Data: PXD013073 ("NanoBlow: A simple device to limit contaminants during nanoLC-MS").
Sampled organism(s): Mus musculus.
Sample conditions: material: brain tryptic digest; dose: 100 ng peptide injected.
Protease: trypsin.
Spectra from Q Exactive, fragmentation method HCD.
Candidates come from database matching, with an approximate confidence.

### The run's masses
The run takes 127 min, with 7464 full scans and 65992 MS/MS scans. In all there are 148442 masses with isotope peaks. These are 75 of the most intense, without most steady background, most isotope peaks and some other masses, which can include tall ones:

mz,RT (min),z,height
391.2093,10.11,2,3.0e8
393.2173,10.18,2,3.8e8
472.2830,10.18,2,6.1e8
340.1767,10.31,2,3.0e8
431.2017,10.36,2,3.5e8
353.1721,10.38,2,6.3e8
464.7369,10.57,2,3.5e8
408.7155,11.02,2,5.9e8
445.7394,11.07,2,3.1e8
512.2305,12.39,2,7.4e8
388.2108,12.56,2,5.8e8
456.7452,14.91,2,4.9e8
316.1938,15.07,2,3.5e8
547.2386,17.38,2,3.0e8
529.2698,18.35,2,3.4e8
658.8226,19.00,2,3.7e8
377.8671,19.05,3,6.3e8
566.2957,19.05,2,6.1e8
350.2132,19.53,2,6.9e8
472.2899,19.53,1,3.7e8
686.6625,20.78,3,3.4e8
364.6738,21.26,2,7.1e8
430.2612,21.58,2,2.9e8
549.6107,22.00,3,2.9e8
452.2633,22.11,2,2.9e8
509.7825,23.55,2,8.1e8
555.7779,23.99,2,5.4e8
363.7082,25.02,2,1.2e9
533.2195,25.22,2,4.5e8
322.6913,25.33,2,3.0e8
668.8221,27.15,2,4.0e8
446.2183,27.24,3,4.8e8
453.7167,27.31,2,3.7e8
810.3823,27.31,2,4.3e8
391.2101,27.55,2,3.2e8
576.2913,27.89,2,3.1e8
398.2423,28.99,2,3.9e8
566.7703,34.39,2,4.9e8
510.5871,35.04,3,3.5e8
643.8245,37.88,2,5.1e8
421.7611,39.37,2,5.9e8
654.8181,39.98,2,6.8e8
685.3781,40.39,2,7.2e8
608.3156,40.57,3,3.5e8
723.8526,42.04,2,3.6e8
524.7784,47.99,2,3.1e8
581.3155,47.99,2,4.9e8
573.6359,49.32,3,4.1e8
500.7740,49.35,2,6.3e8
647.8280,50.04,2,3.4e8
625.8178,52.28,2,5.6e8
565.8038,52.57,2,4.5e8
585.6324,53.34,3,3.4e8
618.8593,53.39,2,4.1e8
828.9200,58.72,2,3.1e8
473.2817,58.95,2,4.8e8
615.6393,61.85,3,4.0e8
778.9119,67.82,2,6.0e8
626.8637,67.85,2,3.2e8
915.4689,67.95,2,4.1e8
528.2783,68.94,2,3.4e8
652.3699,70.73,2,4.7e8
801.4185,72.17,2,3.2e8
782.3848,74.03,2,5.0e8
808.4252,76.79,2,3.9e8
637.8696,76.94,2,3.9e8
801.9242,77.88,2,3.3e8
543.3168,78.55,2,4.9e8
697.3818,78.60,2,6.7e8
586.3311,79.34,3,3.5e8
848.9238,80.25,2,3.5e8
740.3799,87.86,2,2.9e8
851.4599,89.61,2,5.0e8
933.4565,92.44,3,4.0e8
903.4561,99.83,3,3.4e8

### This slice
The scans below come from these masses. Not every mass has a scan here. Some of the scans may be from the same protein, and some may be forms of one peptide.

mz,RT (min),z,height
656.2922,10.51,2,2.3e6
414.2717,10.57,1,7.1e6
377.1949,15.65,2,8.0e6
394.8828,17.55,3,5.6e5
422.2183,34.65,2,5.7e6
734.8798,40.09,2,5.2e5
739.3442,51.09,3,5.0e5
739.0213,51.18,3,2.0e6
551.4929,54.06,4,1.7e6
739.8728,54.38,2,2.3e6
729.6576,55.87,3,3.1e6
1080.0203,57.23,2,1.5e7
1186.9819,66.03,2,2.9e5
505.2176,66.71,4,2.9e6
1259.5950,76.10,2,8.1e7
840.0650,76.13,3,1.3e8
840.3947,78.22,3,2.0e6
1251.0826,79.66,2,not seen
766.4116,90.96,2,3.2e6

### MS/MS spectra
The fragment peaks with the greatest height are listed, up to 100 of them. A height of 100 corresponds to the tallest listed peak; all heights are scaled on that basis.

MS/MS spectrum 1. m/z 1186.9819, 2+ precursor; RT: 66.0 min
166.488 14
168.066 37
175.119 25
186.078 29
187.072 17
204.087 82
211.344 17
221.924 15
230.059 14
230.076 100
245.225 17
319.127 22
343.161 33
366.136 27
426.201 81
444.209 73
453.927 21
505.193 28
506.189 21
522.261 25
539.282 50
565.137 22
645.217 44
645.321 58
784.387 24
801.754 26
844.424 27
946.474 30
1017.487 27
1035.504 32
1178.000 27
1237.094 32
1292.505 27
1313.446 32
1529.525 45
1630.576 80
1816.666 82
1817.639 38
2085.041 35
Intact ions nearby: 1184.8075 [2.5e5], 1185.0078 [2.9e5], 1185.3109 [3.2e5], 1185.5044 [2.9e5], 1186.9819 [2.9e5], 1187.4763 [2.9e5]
Proposed peptides: {"DNLTLWTSENQGDEGDAGEGEN with a sodium ion in place of a proton (+21.982 Da); the site is not settled": "low, 40%"}
Peak labels:
b2 230.076
y17 1816.666
b4-H2O 426.201
y16 1630.576
b4 444.209
b5-H2O 539.282
y15 1529.525
b3 343.161
y13 1313.446
y5 505.193
b7 844.424
y3 319.127
internal EG 187.072

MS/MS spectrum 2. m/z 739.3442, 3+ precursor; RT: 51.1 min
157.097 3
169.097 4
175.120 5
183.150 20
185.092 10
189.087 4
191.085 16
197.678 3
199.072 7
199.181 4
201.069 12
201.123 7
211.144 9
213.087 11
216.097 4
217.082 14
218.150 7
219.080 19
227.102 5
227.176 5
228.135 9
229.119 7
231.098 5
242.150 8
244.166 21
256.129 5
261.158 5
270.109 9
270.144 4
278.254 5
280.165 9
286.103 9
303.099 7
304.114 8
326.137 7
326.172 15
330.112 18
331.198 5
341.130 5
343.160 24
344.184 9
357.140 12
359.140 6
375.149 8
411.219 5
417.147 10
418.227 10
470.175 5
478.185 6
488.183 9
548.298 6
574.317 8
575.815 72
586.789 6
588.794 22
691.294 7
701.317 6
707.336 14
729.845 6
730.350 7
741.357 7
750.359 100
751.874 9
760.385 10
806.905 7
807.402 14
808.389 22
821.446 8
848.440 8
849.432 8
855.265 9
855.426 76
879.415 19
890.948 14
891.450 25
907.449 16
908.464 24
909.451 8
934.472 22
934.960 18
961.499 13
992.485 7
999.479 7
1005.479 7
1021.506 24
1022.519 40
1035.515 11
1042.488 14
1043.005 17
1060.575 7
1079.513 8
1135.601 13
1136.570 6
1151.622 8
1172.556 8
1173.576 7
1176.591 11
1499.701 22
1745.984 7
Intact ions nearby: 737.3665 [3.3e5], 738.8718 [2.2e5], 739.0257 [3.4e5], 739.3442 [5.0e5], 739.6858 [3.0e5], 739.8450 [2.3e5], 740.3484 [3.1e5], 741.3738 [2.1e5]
Proposed peptides: {"MSESAPLPETHQFGEGVSSPK picked at isotope +1": "fairly high, 90%"}
Peak labels:
y14++ 750.359
y16++ 855.426
y17++ M+1 891.450
internal GEGV 343.160
y14 1499.701
y18++ 934.472
y2 244.166
b2 219.080
b3-H2O 330.112
y9 907.449
a2 191.085
y17++ 890.948
y20++ 1042.488
y15++ M+1 807.402
b2-H2O 201.069
y10 1035.515
y8 760.385
b4-H2O 417.147
y4 418.227
b5-H2O 488.183
internal SES-H2O 286.103
internal SESA 375.149
y11 1172.556
internal SES 304.114
y6 574.317
y14-H2O++ 741.357
y15++ 806.905
y11++ 586.789
y3 331.198
internal SAP 256.129
y3-H2O++ 157.097

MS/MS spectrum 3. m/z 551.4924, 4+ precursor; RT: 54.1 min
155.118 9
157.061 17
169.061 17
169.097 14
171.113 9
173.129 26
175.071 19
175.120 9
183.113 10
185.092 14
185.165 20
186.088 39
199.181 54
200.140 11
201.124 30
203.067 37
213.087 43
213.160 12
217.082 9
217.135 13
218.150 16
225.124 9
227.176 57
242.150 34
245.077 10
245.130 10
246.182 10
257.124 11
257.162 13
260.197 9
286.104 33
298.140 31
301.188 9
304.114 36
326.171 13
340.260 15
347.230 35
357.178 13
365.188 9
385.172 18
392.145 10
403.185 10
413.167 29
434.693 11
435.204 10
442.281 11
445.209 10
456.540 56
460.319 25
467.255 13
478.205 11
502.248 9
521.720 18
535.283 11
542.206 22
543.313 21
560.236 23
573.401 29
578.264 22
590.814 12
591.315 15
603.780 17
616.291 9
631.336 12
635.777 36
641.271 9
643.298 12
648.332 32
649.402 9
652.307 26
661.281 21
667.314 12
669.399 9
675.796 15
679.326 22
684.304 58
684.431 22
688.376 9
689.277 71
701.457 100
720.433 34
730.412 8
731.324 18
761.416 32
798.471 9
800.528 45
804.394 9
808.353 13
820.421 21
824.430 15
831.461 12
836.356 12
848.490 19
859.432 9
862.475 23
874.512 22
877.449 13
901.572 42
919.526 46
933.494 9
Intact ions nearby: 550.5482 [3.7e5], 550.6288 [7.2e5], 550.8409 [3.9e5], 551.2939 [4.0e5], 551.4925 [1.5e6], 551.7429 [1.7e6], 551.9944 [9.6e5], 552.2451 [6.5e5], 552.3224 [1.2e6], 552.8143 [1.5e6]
Proposed peptides: {"FPAEDEFPDLSSHN(+0.98)NHM(+15.99)AK": "fairly high, 90%", "FPAEDEFPDLSSHNN(+0.98)HM(+15.99)AK": "very low, 5%"}
The fragments leave the site open.
Peak labels for the leading candidate:
b6 689.277
y12++ 684.304
y12+++ 456.540
y11++ 635.777
internal PAE 298.140
y2-NH3 201.124
internal PAED 413.167
y12-CH4SO++ 652.307
b5 560.236
y10++ 578.264
internal PAEDE 542.206
a6 661.281
y6 731.324
y9++ 521.720
y11-CH4SO++ 603.780
y2 218.150
y12-NH3++ 675.796
a7 808.353
a2 217.135
internal PDL 326.171
b7 836.356
y6-CH4SO 667.314
y8++ 478.205
y2-H2O 200.140
y7++ 434.693
b4 445.209
b2 245.130
internal DEF 392.145
internal DLSS 403.185
y4 502.248
y3 365.188
y5 616.291
y3-CH4SO 301.188

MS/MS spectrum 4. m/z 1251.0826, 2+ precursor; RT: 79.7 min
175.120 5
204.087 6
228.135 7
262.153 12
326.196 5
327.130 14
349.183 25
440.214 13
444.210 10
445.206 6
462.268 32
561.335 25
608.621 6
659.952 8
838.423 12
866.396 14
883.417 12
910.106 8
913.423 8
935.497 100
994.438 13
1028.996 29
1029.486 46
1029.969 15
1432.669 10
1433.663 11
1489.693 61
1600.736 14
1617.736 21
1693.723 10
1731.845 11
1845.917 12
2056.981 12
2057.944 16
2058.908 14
Proposed peptides: {"TDLNPDNLQ(-17.03)GGDDLDPNYVLSSR": "very low, 30%"}
Peak labels:
y8 935.497
y14-H2O 1489.693
y19++ 1029.486
y4 462.268
y5 561.335
y3 349.183
y19 2057.944
internal NPD 327.130
y15-H2O 1600.736
b9 994.438
internal DLNP 440.214
y2 262.153
b8 883.417
y16 1731.845
y13-NH3 1433.663
y13-H2O 1432.669
b4 444.210
internal LN 228.135
y1 175.120

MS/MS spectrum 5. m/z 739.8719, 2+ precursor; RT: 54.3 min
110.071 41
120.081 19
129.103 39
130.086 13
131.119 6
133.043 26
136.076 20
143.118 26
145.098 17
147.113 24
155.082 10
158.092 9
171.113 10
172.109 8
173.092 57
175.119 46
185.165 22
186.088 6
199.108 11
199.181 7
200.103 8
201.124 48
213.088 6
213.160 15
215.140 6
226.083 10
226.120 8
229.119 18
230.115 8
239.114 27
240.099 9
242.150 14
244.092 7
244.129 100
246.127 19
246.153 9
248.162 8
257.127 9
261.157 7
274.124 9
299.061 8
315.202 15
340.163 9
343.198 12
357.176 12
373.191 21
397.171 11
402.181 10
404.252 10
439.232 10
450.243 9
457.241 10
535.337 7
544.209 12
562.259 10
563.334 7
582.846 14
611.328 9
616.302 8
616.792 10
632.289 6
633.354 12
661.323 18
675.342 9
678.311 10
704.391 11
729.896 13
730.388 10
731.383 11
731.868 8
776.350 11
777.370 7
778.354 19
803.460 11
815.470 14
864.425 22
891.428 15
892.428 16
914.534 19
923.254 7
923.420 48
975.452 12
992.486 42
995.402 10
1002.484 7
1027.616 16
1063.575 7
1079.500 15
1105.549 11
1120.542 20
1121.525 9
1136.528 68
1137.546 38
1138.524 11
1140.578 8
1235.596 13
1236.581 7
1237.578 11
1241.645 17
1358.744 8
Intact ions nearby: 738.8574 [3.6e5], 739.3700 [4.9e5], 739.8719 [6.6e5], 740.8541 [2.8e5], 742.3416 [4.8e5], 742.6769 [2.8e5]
Proposed peptides: {"TAAVGGVFDVSNADR": "high, 99%"}
Peak labels:
b3 244.129
y11 1136.528
b2 173.092
y8 923.420
y1 175.119
immonium F 120.081
y6 661.323
a2 145.098
a4 315.202
y10 1079.500
internal AAV 242.150
y12 1235.596
b4 343.198
y7 776.350
b2-H2O 155.082
y5 562.259
b6-H2O 439.232
b6 457.241
y1-NH3 158.092
b3-H2O 226.120

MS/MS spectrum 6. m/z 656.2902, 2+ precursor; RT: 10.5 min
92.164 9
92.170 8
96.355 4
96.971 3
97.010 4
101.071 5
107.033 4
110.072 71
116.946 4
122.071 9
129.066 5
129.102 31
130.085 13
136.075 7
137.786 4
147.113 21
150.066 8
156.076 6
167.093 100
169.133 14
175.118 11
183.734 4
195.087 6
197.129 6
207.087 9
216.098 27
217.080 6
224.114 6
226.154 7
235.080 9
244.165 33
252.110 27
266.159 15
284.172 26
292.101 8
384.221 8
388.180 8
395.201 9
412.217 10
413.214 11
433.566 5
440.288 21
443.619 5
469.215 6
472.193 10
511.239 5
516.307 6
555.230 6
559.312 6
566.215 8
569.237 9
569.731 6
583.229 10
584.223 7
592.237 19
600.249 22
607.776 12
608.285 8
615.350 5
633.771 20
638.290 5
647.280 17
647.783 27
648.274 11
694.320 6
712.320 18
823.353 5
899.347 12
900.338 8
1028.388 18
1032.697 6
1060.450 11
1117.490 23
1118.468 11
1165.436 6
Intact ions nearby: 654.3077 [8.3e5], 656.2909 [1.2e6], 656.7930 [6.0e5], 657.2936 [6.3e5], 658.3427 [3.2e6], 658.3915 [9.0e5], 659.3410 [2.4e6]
Proposed peptides: {"H(+57.02)GGYQPSDEHK": "low, 50%", "(+57.02)-HGGYQPSDEHK": "very low, 25%"}
The fragments leave the site open.
Peak labels for the leading candidate:
a1 167.093
immonium H 110.072
y1-H2O 129.102
b2 252.110
prec-NH3++ 647.783
y2 284.172
y10 1117.490
b5 600.249
y1 147.113
y6 712.320
b9 1028.388
prec-H2O++ 647.280
y2-H2O 266.159
y1-NH3 130.085
b8 899.347
y9 1060.450
y3 413.214
b10++ 583.229
b4 472.193
y3-H2O 395.201
internal PSDEH 566.215
immonium Y 136.075
y6-H2O 694.320
a2 224.114
immonium Q 101.071
y7-NH3 823.353

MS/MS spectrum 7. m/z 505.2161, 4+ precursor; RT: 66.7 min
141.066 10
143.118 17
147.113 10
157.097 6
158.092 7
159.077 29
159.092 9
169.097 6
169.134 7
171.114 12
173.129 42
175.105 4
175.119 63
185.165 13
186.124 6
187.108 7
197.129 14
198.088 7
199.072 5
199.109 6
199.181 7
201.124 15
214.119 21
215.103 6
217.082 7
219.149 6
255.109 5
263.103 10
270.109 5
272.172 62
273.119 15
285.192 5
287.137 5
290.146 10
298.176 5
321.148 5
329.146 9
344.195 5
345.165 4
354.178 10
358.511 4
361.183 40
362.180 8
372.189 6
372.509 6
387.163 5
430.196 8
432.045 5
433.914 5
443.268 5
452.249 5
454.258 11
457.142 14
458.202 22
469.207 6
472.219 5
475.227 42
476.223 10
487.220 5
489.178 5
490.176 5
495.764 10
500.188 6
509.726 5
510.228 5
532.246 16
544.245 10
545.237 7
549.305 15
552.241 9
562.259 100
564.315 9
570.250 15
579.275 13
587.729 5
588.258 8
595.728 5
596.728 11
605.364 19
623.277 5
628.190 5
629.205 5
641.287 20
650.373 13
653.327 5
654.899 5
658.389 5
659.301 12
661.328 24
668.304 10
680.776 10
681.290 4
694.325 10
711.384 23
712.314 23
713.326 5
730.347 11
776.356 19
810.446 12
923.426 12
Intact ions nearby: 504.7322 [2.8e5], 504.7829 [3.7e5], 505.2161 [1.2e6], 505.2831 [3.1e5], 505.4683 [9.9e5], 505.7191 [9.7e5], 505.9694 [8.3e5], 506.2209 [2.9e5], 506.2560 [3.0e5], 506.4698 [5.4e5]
Proposed peptides: not identified

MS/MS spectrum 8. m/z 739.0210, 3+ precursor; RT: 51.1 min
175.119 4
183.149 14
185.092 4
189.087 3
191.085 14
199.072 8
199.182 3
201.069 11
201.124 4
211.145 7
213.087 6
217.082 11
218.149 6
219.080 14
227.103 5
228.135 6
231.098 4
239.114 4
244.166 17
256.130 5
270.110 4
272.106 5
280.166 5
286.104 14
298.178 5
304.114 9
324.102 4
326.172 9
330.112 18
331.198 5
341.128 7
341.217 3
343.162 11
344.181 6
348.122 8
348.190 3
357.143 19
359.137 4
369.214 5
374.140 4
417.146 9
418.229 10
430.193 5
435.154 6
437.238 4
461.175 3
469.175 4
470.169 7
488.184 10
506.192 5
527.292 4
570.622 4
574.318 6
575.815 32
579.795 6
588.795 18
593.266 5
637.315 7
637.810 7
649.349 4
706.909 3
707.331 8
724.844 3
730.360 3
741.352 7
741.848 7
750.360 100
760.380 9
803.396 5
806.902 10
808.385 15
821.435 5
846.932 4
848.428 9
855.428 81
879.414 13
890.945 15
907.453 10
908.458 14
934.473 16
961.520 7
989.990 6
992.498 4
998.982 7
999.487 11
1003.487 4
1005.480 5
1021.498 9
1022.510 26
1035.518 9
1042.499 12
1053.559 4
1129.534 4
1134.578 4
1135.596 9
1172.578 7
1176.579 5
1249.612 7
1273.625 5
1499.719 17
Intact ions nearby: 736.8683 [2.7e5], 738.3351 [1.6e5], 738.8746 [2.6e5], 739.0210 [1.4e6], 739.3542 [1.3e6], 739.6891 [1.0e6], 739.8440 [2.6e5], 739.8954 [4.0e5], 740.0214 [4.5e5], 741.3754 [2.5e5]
Proposed peptides: {"MSESAPLPETHQFGEGVSSPK": "high, 99%"}
Peak labels:
y14++ 750.360
y16++ 855.428
b3-H2O 330.112
y2 244.166
y14 1499.719
y18++ 934.473
y17++ 890.945
a2 191.085
internal PL-CO 183.149
b2 219.080
internal SES-H2O 286.104
y20++ 1042.499
b2-H2O 201.069
internal GEGV 343.162
internal SE 217.082
y19++ M+1 999.487
y9 907.453
b5-H2O 488.184
y15++ 806.902
y4 418.229
b4-H2O 417.146
internal SES 304.114
y10 1035.518
y8 760.380
b3 348.122
internal SE-H2O 199.072
internal PL 211.145
y14-NH3++ 741.848
y11 1172.578
y12++ 637.315
y19++ 998.982
y14-H2O++ 741.352
y6 574.318
b4 435.154
y19-H2O++ 989.990
internal PE 227.103
y12 1273.625
b5 506.192
y3 331.198
internal SAP 256.130
internal SAPL 369.214
internal PETHQ 593.266
internal SP 185.092
internal TH 239.114
internal PLPE 437.238
internal SE-CO 189.087
Likely interfering peptide: ETLLNSATTSLNSK, charge 2, m/z 739.90; its peaks: b2 231.098, b3 344.181, y3 348.190, y6 649.349, y8 821.435, y10 1022.510, y11 1135.596

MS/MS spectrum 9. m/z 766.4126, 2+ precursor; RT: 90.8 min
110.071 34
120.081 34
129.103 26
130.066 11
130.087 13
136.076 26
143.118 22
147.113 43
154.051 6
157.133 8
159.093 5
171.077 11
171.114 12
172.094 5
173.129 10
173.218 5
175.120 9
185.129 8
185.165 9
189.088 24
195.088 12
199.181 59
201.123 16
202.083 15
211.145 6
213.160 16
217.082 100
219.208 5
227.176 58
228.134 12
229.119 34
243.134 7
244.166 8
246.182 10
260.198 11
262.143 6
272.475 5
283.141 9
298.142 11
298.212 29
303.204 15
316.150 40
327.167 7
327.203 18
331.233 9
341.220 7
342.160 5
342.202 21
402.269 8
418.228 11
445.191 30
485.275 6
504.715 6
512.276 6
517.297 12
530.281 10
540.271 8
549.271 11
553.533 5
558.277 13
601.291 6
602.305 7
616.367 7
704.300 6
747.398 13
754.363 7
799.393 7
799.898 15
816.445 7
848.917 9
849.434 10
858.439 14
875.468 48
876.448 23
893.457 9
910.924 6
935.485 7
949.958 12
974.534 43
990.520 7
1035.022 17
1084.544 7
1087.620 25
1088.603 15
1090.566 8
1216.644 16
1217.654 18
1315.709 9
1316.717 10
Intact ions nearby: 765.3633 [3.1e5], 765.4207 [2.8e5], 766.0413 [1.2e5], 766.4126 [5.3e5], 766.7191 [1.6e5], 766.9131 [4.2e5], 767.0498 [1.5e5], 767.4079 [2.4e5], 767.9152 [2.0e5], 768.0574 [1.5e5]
Proposed peptides: {"SEVELVQMVVDGVK": "high, 99%"}
Peak labels:
b2 217.082
y8 875.468
y9 974.534
y1 147.113
b3 316.150
b4 445.191
y1-H2O 129.103
y10 1087.620
a2 189.088
internal VEL 342.202
y11 M+1 1217.654
y11 1216.644
y3 303.204
y8-NH3 858.439
y1-NH3 130.087
b5 558.277
y7 747.398
y5 517.297
y4 418.228
b3-H2O 298.142
y2 246.182
a5 530.281
y12 M+1 1316.717
y12 1315.709
b5-H2O 540.271
y6 616.367
internal LVQ 341.220

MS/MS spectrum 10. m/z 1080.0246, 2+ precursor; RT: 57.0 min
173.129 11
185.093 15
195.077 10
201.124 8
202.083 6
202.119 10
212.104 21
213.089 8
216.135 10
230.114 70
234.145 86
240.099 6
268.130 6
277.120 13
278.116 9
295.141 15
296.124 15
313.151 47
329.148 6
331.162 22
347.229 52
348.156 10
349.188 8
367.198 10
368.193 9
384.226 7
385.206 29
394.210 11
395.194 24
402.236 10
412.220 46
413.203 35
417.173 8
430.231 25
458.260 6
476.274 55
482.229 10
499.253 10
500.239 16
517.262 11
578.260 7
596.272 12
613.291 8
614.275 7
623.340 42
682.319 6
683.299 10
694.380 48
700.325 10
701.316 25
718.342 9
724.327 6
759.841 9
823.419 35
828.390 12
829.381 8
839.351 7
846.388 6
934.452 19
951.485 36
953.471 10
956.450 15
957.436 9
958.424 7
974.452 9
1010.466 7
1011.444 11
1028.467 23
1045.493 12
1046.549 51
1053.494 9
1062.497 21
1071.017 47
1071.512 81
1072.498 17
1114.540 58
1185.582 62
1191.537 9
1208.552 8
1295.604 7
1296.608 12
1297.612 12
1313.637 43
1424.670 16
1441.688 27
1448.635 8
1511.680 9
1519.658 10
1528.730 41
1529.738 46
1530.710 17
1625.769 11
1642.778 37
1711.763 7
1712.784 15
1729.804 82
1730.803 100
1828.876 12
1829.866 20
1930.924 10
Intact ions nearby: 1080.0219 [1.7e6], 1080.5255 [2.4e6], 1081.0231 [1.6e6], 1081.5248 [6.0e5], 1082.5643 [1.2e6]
Proposed peptides: {"QTTVSNSQQAYQEAFEISK": "high, 99%"}
Peak labels:
y15 M+1 1730.803
y2 234.145
y15 1729.804
prec-NH3++ 1071.512
b2 230.114
y10 1185.582
y9 1114.540
y4 476.274
y3 347.229
y6 694.380
prec-H2O++ 1071.017
b3-H2O 313.151
b4-H2O 412.220
y13 M+1 1529.738
y11 1313.637
y5 623.340
y13 1528.730
y14 1642.778
y8 951.485
y7 823.419
b4-NH3 413.203
y12 1441.688
b4 430.231
b7-NH3 701.316
b10-NH3 1028.467
b3 331.162
b2-H2O 212.104
y16 M+1 1829.866
y8-NH3 934.452
b5-NH3 500.239
y12-NH3 1424.670
b9-H2O 956.450
y15-NH3 1712.784
internal FE 277.120
y11-NH3 M+1 1297.612
b8-H2O 828.390
b10 1045.493
y11-NH3 1296.608
y16 1828.876
b5 517.262
internal TV-CO 173.129
a2 202.119
b7-H2O 700.325
b5-H2O 499.253
b14-NH3 1519.658
y2-H2O 216.135
a4 402.236
internal EAF 348.156
b9-NH3 957.436
b7 718.342
b11-NH3 1191.537
b9 974.452
internal SNSQ 417.173
b8-NH3 829.381
b13-NH3 1448.635
b6-H2O 613.291
b11 1208.552
internal TV 201.124
b2-NH3 213.089
b6-NH3 614.275
internal SN 202.083
b8 846.388
internal QEA 329.148
y4-H2O 458.260

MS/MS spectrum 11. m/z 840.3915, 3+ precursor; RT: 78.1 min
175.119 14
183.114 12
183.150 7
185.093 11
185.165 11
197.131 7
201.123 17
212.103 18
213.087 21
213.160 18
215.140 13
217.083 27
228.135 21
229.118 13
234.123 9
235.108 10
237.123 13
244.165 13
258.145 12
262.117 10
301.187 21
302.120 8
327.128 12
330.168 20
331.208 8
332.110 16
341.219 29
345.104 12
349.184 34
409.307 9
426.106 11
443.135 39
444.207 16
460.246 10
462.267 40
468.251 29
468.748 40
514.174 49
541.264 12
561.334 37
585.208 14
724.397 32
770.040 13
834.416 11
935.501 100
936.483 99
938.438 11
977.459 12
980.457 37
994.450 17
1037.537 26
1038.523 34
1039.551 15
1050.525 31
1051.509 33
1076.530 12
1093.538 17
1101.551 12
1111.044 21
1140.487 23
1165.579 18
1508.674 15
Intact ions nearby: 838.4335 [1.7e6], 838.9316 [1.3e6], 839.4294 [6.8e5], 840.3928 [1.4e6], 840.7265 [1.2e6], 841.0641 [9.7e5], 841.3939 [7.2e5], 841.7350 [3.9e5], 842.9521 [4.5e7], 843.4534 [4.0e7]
Proposed peptides: {"TDLNPDNLQGGDDLDPN(+0.98)YVLSSR": "low, 45%", "TDLNPDN(+0.98)LQGGDDLDPNYVLSSR": "very low, 20%", "TDLNPDNLQ(+0.98)GGDDLDPNYVLSSR": "very low, 20%", "TDLNPDNLQGGDDLDPNYVLSSR picked at isotope +1": "very low, 5%"}
Peak labels for the leading candidate:
y8 936.483
y4 462.267
y8++ 468.748
y5 561.334
y3 349.184
y9 1051.509
y6 724.397
b2 217.083
b3 330.168
b9-NH3 994.450
b4 444.207
y14 1508.674
y1 175.119
internal GGDD 345.104
b5 541.264
internal NPD 327.128

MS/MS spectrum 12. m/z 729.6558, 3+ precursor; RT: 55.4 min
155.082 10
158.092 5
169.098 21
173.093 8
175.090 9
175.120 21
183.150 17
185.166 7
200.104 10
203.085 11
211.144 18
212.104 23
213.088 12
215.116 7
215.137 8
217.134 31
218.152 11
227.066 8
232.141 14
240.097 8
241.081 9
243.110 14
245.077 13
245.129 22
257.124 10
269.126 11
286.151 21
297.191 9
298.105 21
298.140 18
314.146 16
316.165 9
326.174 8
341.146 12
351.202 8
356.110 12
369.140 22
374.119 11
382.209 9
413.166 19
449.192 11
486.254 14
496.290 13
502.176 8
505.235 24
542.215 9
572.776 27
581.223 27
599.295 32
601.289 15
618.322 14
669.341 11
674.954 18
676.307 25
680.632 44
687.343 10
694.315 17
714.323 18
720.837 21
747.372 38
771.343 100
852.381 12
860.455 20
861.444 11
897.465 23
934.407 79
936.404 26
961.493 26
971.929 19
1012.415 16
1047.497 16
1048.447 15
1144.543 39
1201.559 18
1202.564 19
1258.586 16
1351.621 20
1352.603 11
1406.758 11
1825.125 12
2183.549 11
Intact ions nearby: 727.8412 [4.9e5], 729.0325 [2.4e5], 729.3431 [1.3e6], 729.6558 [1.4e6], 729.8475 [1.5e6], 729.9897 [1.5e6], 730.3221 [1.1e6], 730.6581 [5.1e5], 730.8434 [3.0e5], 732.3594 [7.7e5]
Relative to scan 3, the neutral mass is about 15.99 Da lighter. Shared peaks include that scan's b2 and y2. Moved by the same mass, divided by the ion's charge: that scan's y4 to 486.254, y12++ to 676.307.
Proposed peptides: {"FPAEDEFPDLSSHNN(+0.98)HMAK": "medium, 65%", "FPAEDEFPDLSSHN(+0.98)NHMAK": "very low, 15%"}
The fragments leave the site open.
Peak labels for the leading candidate:
y18+++ 680.632
a2 217.134
y16++ 936.404
y12++ 676.307
b2 245.129
y12 1351.621
y17++ 971.929
b18-NH3++ 1012.415
y5 601.289
b9 1048.447
y4 486.254
y7 852.381
y2 218.152
b5-H2O 542.215
b3 316.165

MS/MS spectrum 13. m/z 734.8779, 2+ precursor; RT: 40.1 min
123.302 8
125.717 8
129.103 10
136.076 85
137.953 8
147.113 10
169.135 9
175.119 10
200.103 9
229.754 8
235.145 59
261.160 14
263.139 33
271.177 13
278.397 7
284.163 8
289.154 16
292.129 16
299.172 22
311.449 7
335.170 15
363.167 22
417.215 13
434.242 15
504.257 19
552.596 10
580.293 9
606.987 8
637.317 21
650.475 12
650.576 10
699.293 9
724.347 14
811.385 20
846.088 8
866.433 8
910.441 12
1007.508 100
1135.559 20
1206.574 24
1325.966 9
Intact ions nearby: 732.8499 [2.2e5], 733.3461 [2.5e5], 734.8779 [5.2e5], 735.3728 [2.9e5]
Proposed peptides: {"VYAGAPVSSPEYTK": "high, 99%"}
Peak labels:
y9 1007.508
immonium Y 136.076
a2 235.145
b2 263.139
internal YAGA 363.167
y5 637.317
y7 811.385
y11 1135.559
y9++ 504.257
internal YAG 292.129
y6 724.347
y8 910.441
y1-H2O 129.103
y1 147.113
internal AGA 200.103

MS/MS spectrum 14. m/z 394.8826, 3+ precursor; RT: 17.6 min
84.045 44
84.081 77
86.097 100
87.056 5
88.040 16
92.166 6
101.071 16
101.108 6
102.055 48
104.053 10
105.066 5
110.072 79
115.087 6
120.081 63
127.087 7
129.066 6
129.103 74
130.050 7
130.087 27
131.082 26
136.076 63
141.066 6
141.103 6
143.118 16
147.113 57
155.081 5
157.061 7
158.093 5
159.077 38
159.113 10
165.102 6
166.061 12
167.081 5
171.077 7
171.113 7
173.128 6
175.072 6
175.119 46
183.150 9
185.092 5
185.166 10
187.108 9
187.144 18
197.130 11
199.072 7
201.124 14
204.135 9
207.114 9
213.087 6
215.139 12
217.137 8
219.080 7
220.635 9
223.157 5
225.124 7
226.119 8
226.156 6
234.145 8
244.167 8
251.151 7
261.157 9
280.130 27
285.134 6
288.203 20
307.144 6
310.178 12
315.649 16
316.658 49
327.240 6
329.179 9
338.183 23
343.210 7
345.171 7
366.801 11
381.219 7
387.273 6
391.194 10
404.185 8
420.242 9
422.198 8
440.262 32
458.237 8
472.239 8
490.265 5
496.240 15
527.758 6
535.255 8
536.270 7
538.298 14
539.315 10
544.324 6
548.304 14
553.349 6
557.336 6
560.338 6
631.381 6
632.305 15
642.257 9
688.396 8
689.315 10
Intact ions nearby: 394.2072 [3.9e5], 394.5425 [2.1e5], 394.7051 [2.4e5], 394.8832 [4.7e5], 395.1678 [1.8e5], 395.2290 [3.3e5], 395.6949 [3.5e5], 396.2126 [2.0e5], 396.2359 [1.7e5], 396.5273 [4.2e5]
Proposed peptides: {"HFHHALPPAR": "high, 99%"}
Peak labels:
immonium L/I 86.097
immonium H 110.072
immonium F 120.081
y1 175.119
y4 440.262
b4++ 280.130
b5++ 315.649
y4++ 220.635
b3-H2O 404.185
b3 422.198
y3 343.210
b2 285.134
y5 553.349
y1-NH3 158.093

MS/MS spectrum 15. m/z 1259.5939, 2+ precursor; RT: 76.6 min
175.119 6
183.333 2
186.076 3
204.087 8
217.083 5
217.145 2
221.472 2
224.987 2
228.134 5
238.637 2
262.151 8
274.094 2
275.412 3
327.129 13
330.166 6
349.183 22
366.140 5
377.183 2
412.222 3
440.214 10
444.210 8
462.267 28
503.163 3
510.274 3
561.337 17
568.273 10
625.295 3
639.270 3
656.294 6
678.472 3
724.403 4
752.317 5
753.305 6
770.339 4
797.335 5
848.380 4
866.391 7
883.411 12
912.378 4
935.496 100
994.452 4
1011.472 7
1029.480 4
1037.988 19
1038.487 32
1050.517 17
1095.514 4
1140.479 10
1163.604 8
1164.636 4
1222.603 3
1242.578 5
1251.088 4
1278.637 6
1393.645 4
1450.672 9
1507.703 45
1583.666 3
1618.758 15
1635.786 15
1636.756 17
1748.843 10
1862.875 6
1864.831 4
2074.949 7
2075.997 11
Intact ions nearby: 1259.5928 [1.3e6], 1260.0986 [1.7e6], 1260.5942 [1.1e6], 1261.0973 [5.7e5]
Proposed peptides: {"TDLNPDNLQGGDDLDPNYVLSSR": "high, 99%"}
Peak labels:
y8 935.496
y14 1507.703
y19++ M+1 1038.487
y4 462.267
y3 349.183
y19++ 1037.988
y9 1050.517
y5 561.337
y15-NH3 1618.758
y15 1635.786
internal NPD 327.129
b8 883.411
internal PDNLQ 568.273
y16 1748.843
internal DLNP 440.214
y13 1450.672
y2 262.151
b4 444.210
y10 1163.604
b9 1011.472
b8-NH3 866.391
y19 2074.949
y1 175.119
y11 1278.637
y17 1862.875
b7-NH3 753.305
b6 656.294
b3 330.166
b2 217.083
b7-H2O 752.317
internal LN 228.134
b9-NH3 994.452
y6 724.403
y19-NH3++ 1029.480
prec-NH3++ 1251.088
b7 770.339
y12 1393.645
internal PDNLQG 625.295
b15 1583.666
b6-NH3 639.270
internal NYV 377.183

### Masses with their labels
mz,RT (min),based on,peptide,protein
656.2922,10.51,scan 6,H(+57.02)GGYQPSDEHK (uncertain),"Ckb, if the peptide is right"
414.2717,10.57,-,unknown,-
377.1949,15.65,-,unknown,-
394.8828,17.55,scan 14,HFHHALPPAR,Vgf
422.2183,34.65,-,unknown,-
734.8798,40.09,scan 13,VYAGAPVSSPEYTK,Ube2k
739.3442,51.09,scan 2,MSESAPLPETHQFGEGVSSPK picked at isotope +1,Vgf
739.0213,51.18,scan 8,MSESAPLPETHQFGEGVSSPK,Vgf
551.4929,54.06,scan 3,FPAEDEFPDLSSHN(+0.98)NHM(+15.99)AK (site uncertain),Ckb
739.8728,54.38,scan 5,TAAVGGVFDVSNADR,Ckb
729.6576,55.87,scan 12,FPAEDEFPDLSSHNN(+0.98)HMAK (uncertain),"Ckb, if the peptide is right"
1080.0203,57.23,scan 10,QTTVSNSQQAYQEAFEISK,Ywhab
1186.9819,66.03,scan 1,"DNLTLWTSENQGDEGDAGEGEN plus a sodium ion in place of a proton (+21.982 Da), site not determined (only a guess)","Ywhab, if the peptide is right"
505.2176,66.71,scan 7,unknown,-
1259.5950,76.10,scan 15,TDLNPDNLQGGDDLDPNYVLSSR,Ckb
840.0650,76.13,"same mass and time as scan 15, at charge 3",TDLNPDNLQGGDDLDPNYVLSSR,Ckb
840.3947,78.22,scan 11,TDLNPDNLQGGDDLDPN(+0.98)YVLSSR (modification uncertain),Ckb
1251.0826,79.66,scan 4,TDLNPDNLQ(-17.03)GGDDLDPNYVLSSR (only a guess),"Ckb, if the peptide is right"
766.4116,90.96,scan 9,SEVELVQMVVDGVK,Ckb

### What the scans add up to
- Scans 2, 8 and 14: 2 peptides of Neurosecretory protein VGF (Vgf, Q0VGU4). These scans cover residues 238-258 and 567-576 of its 617 residues.
- Scans 3, 5, 9, 11 and 15: 4 peptides of Creatine kinase B-type (Ckb, Q04447). These scans cover residues 14-32, 108-130, 327-341 and 345-358 of its 381 residues. Scans 4, 6 and 12 may belong here too.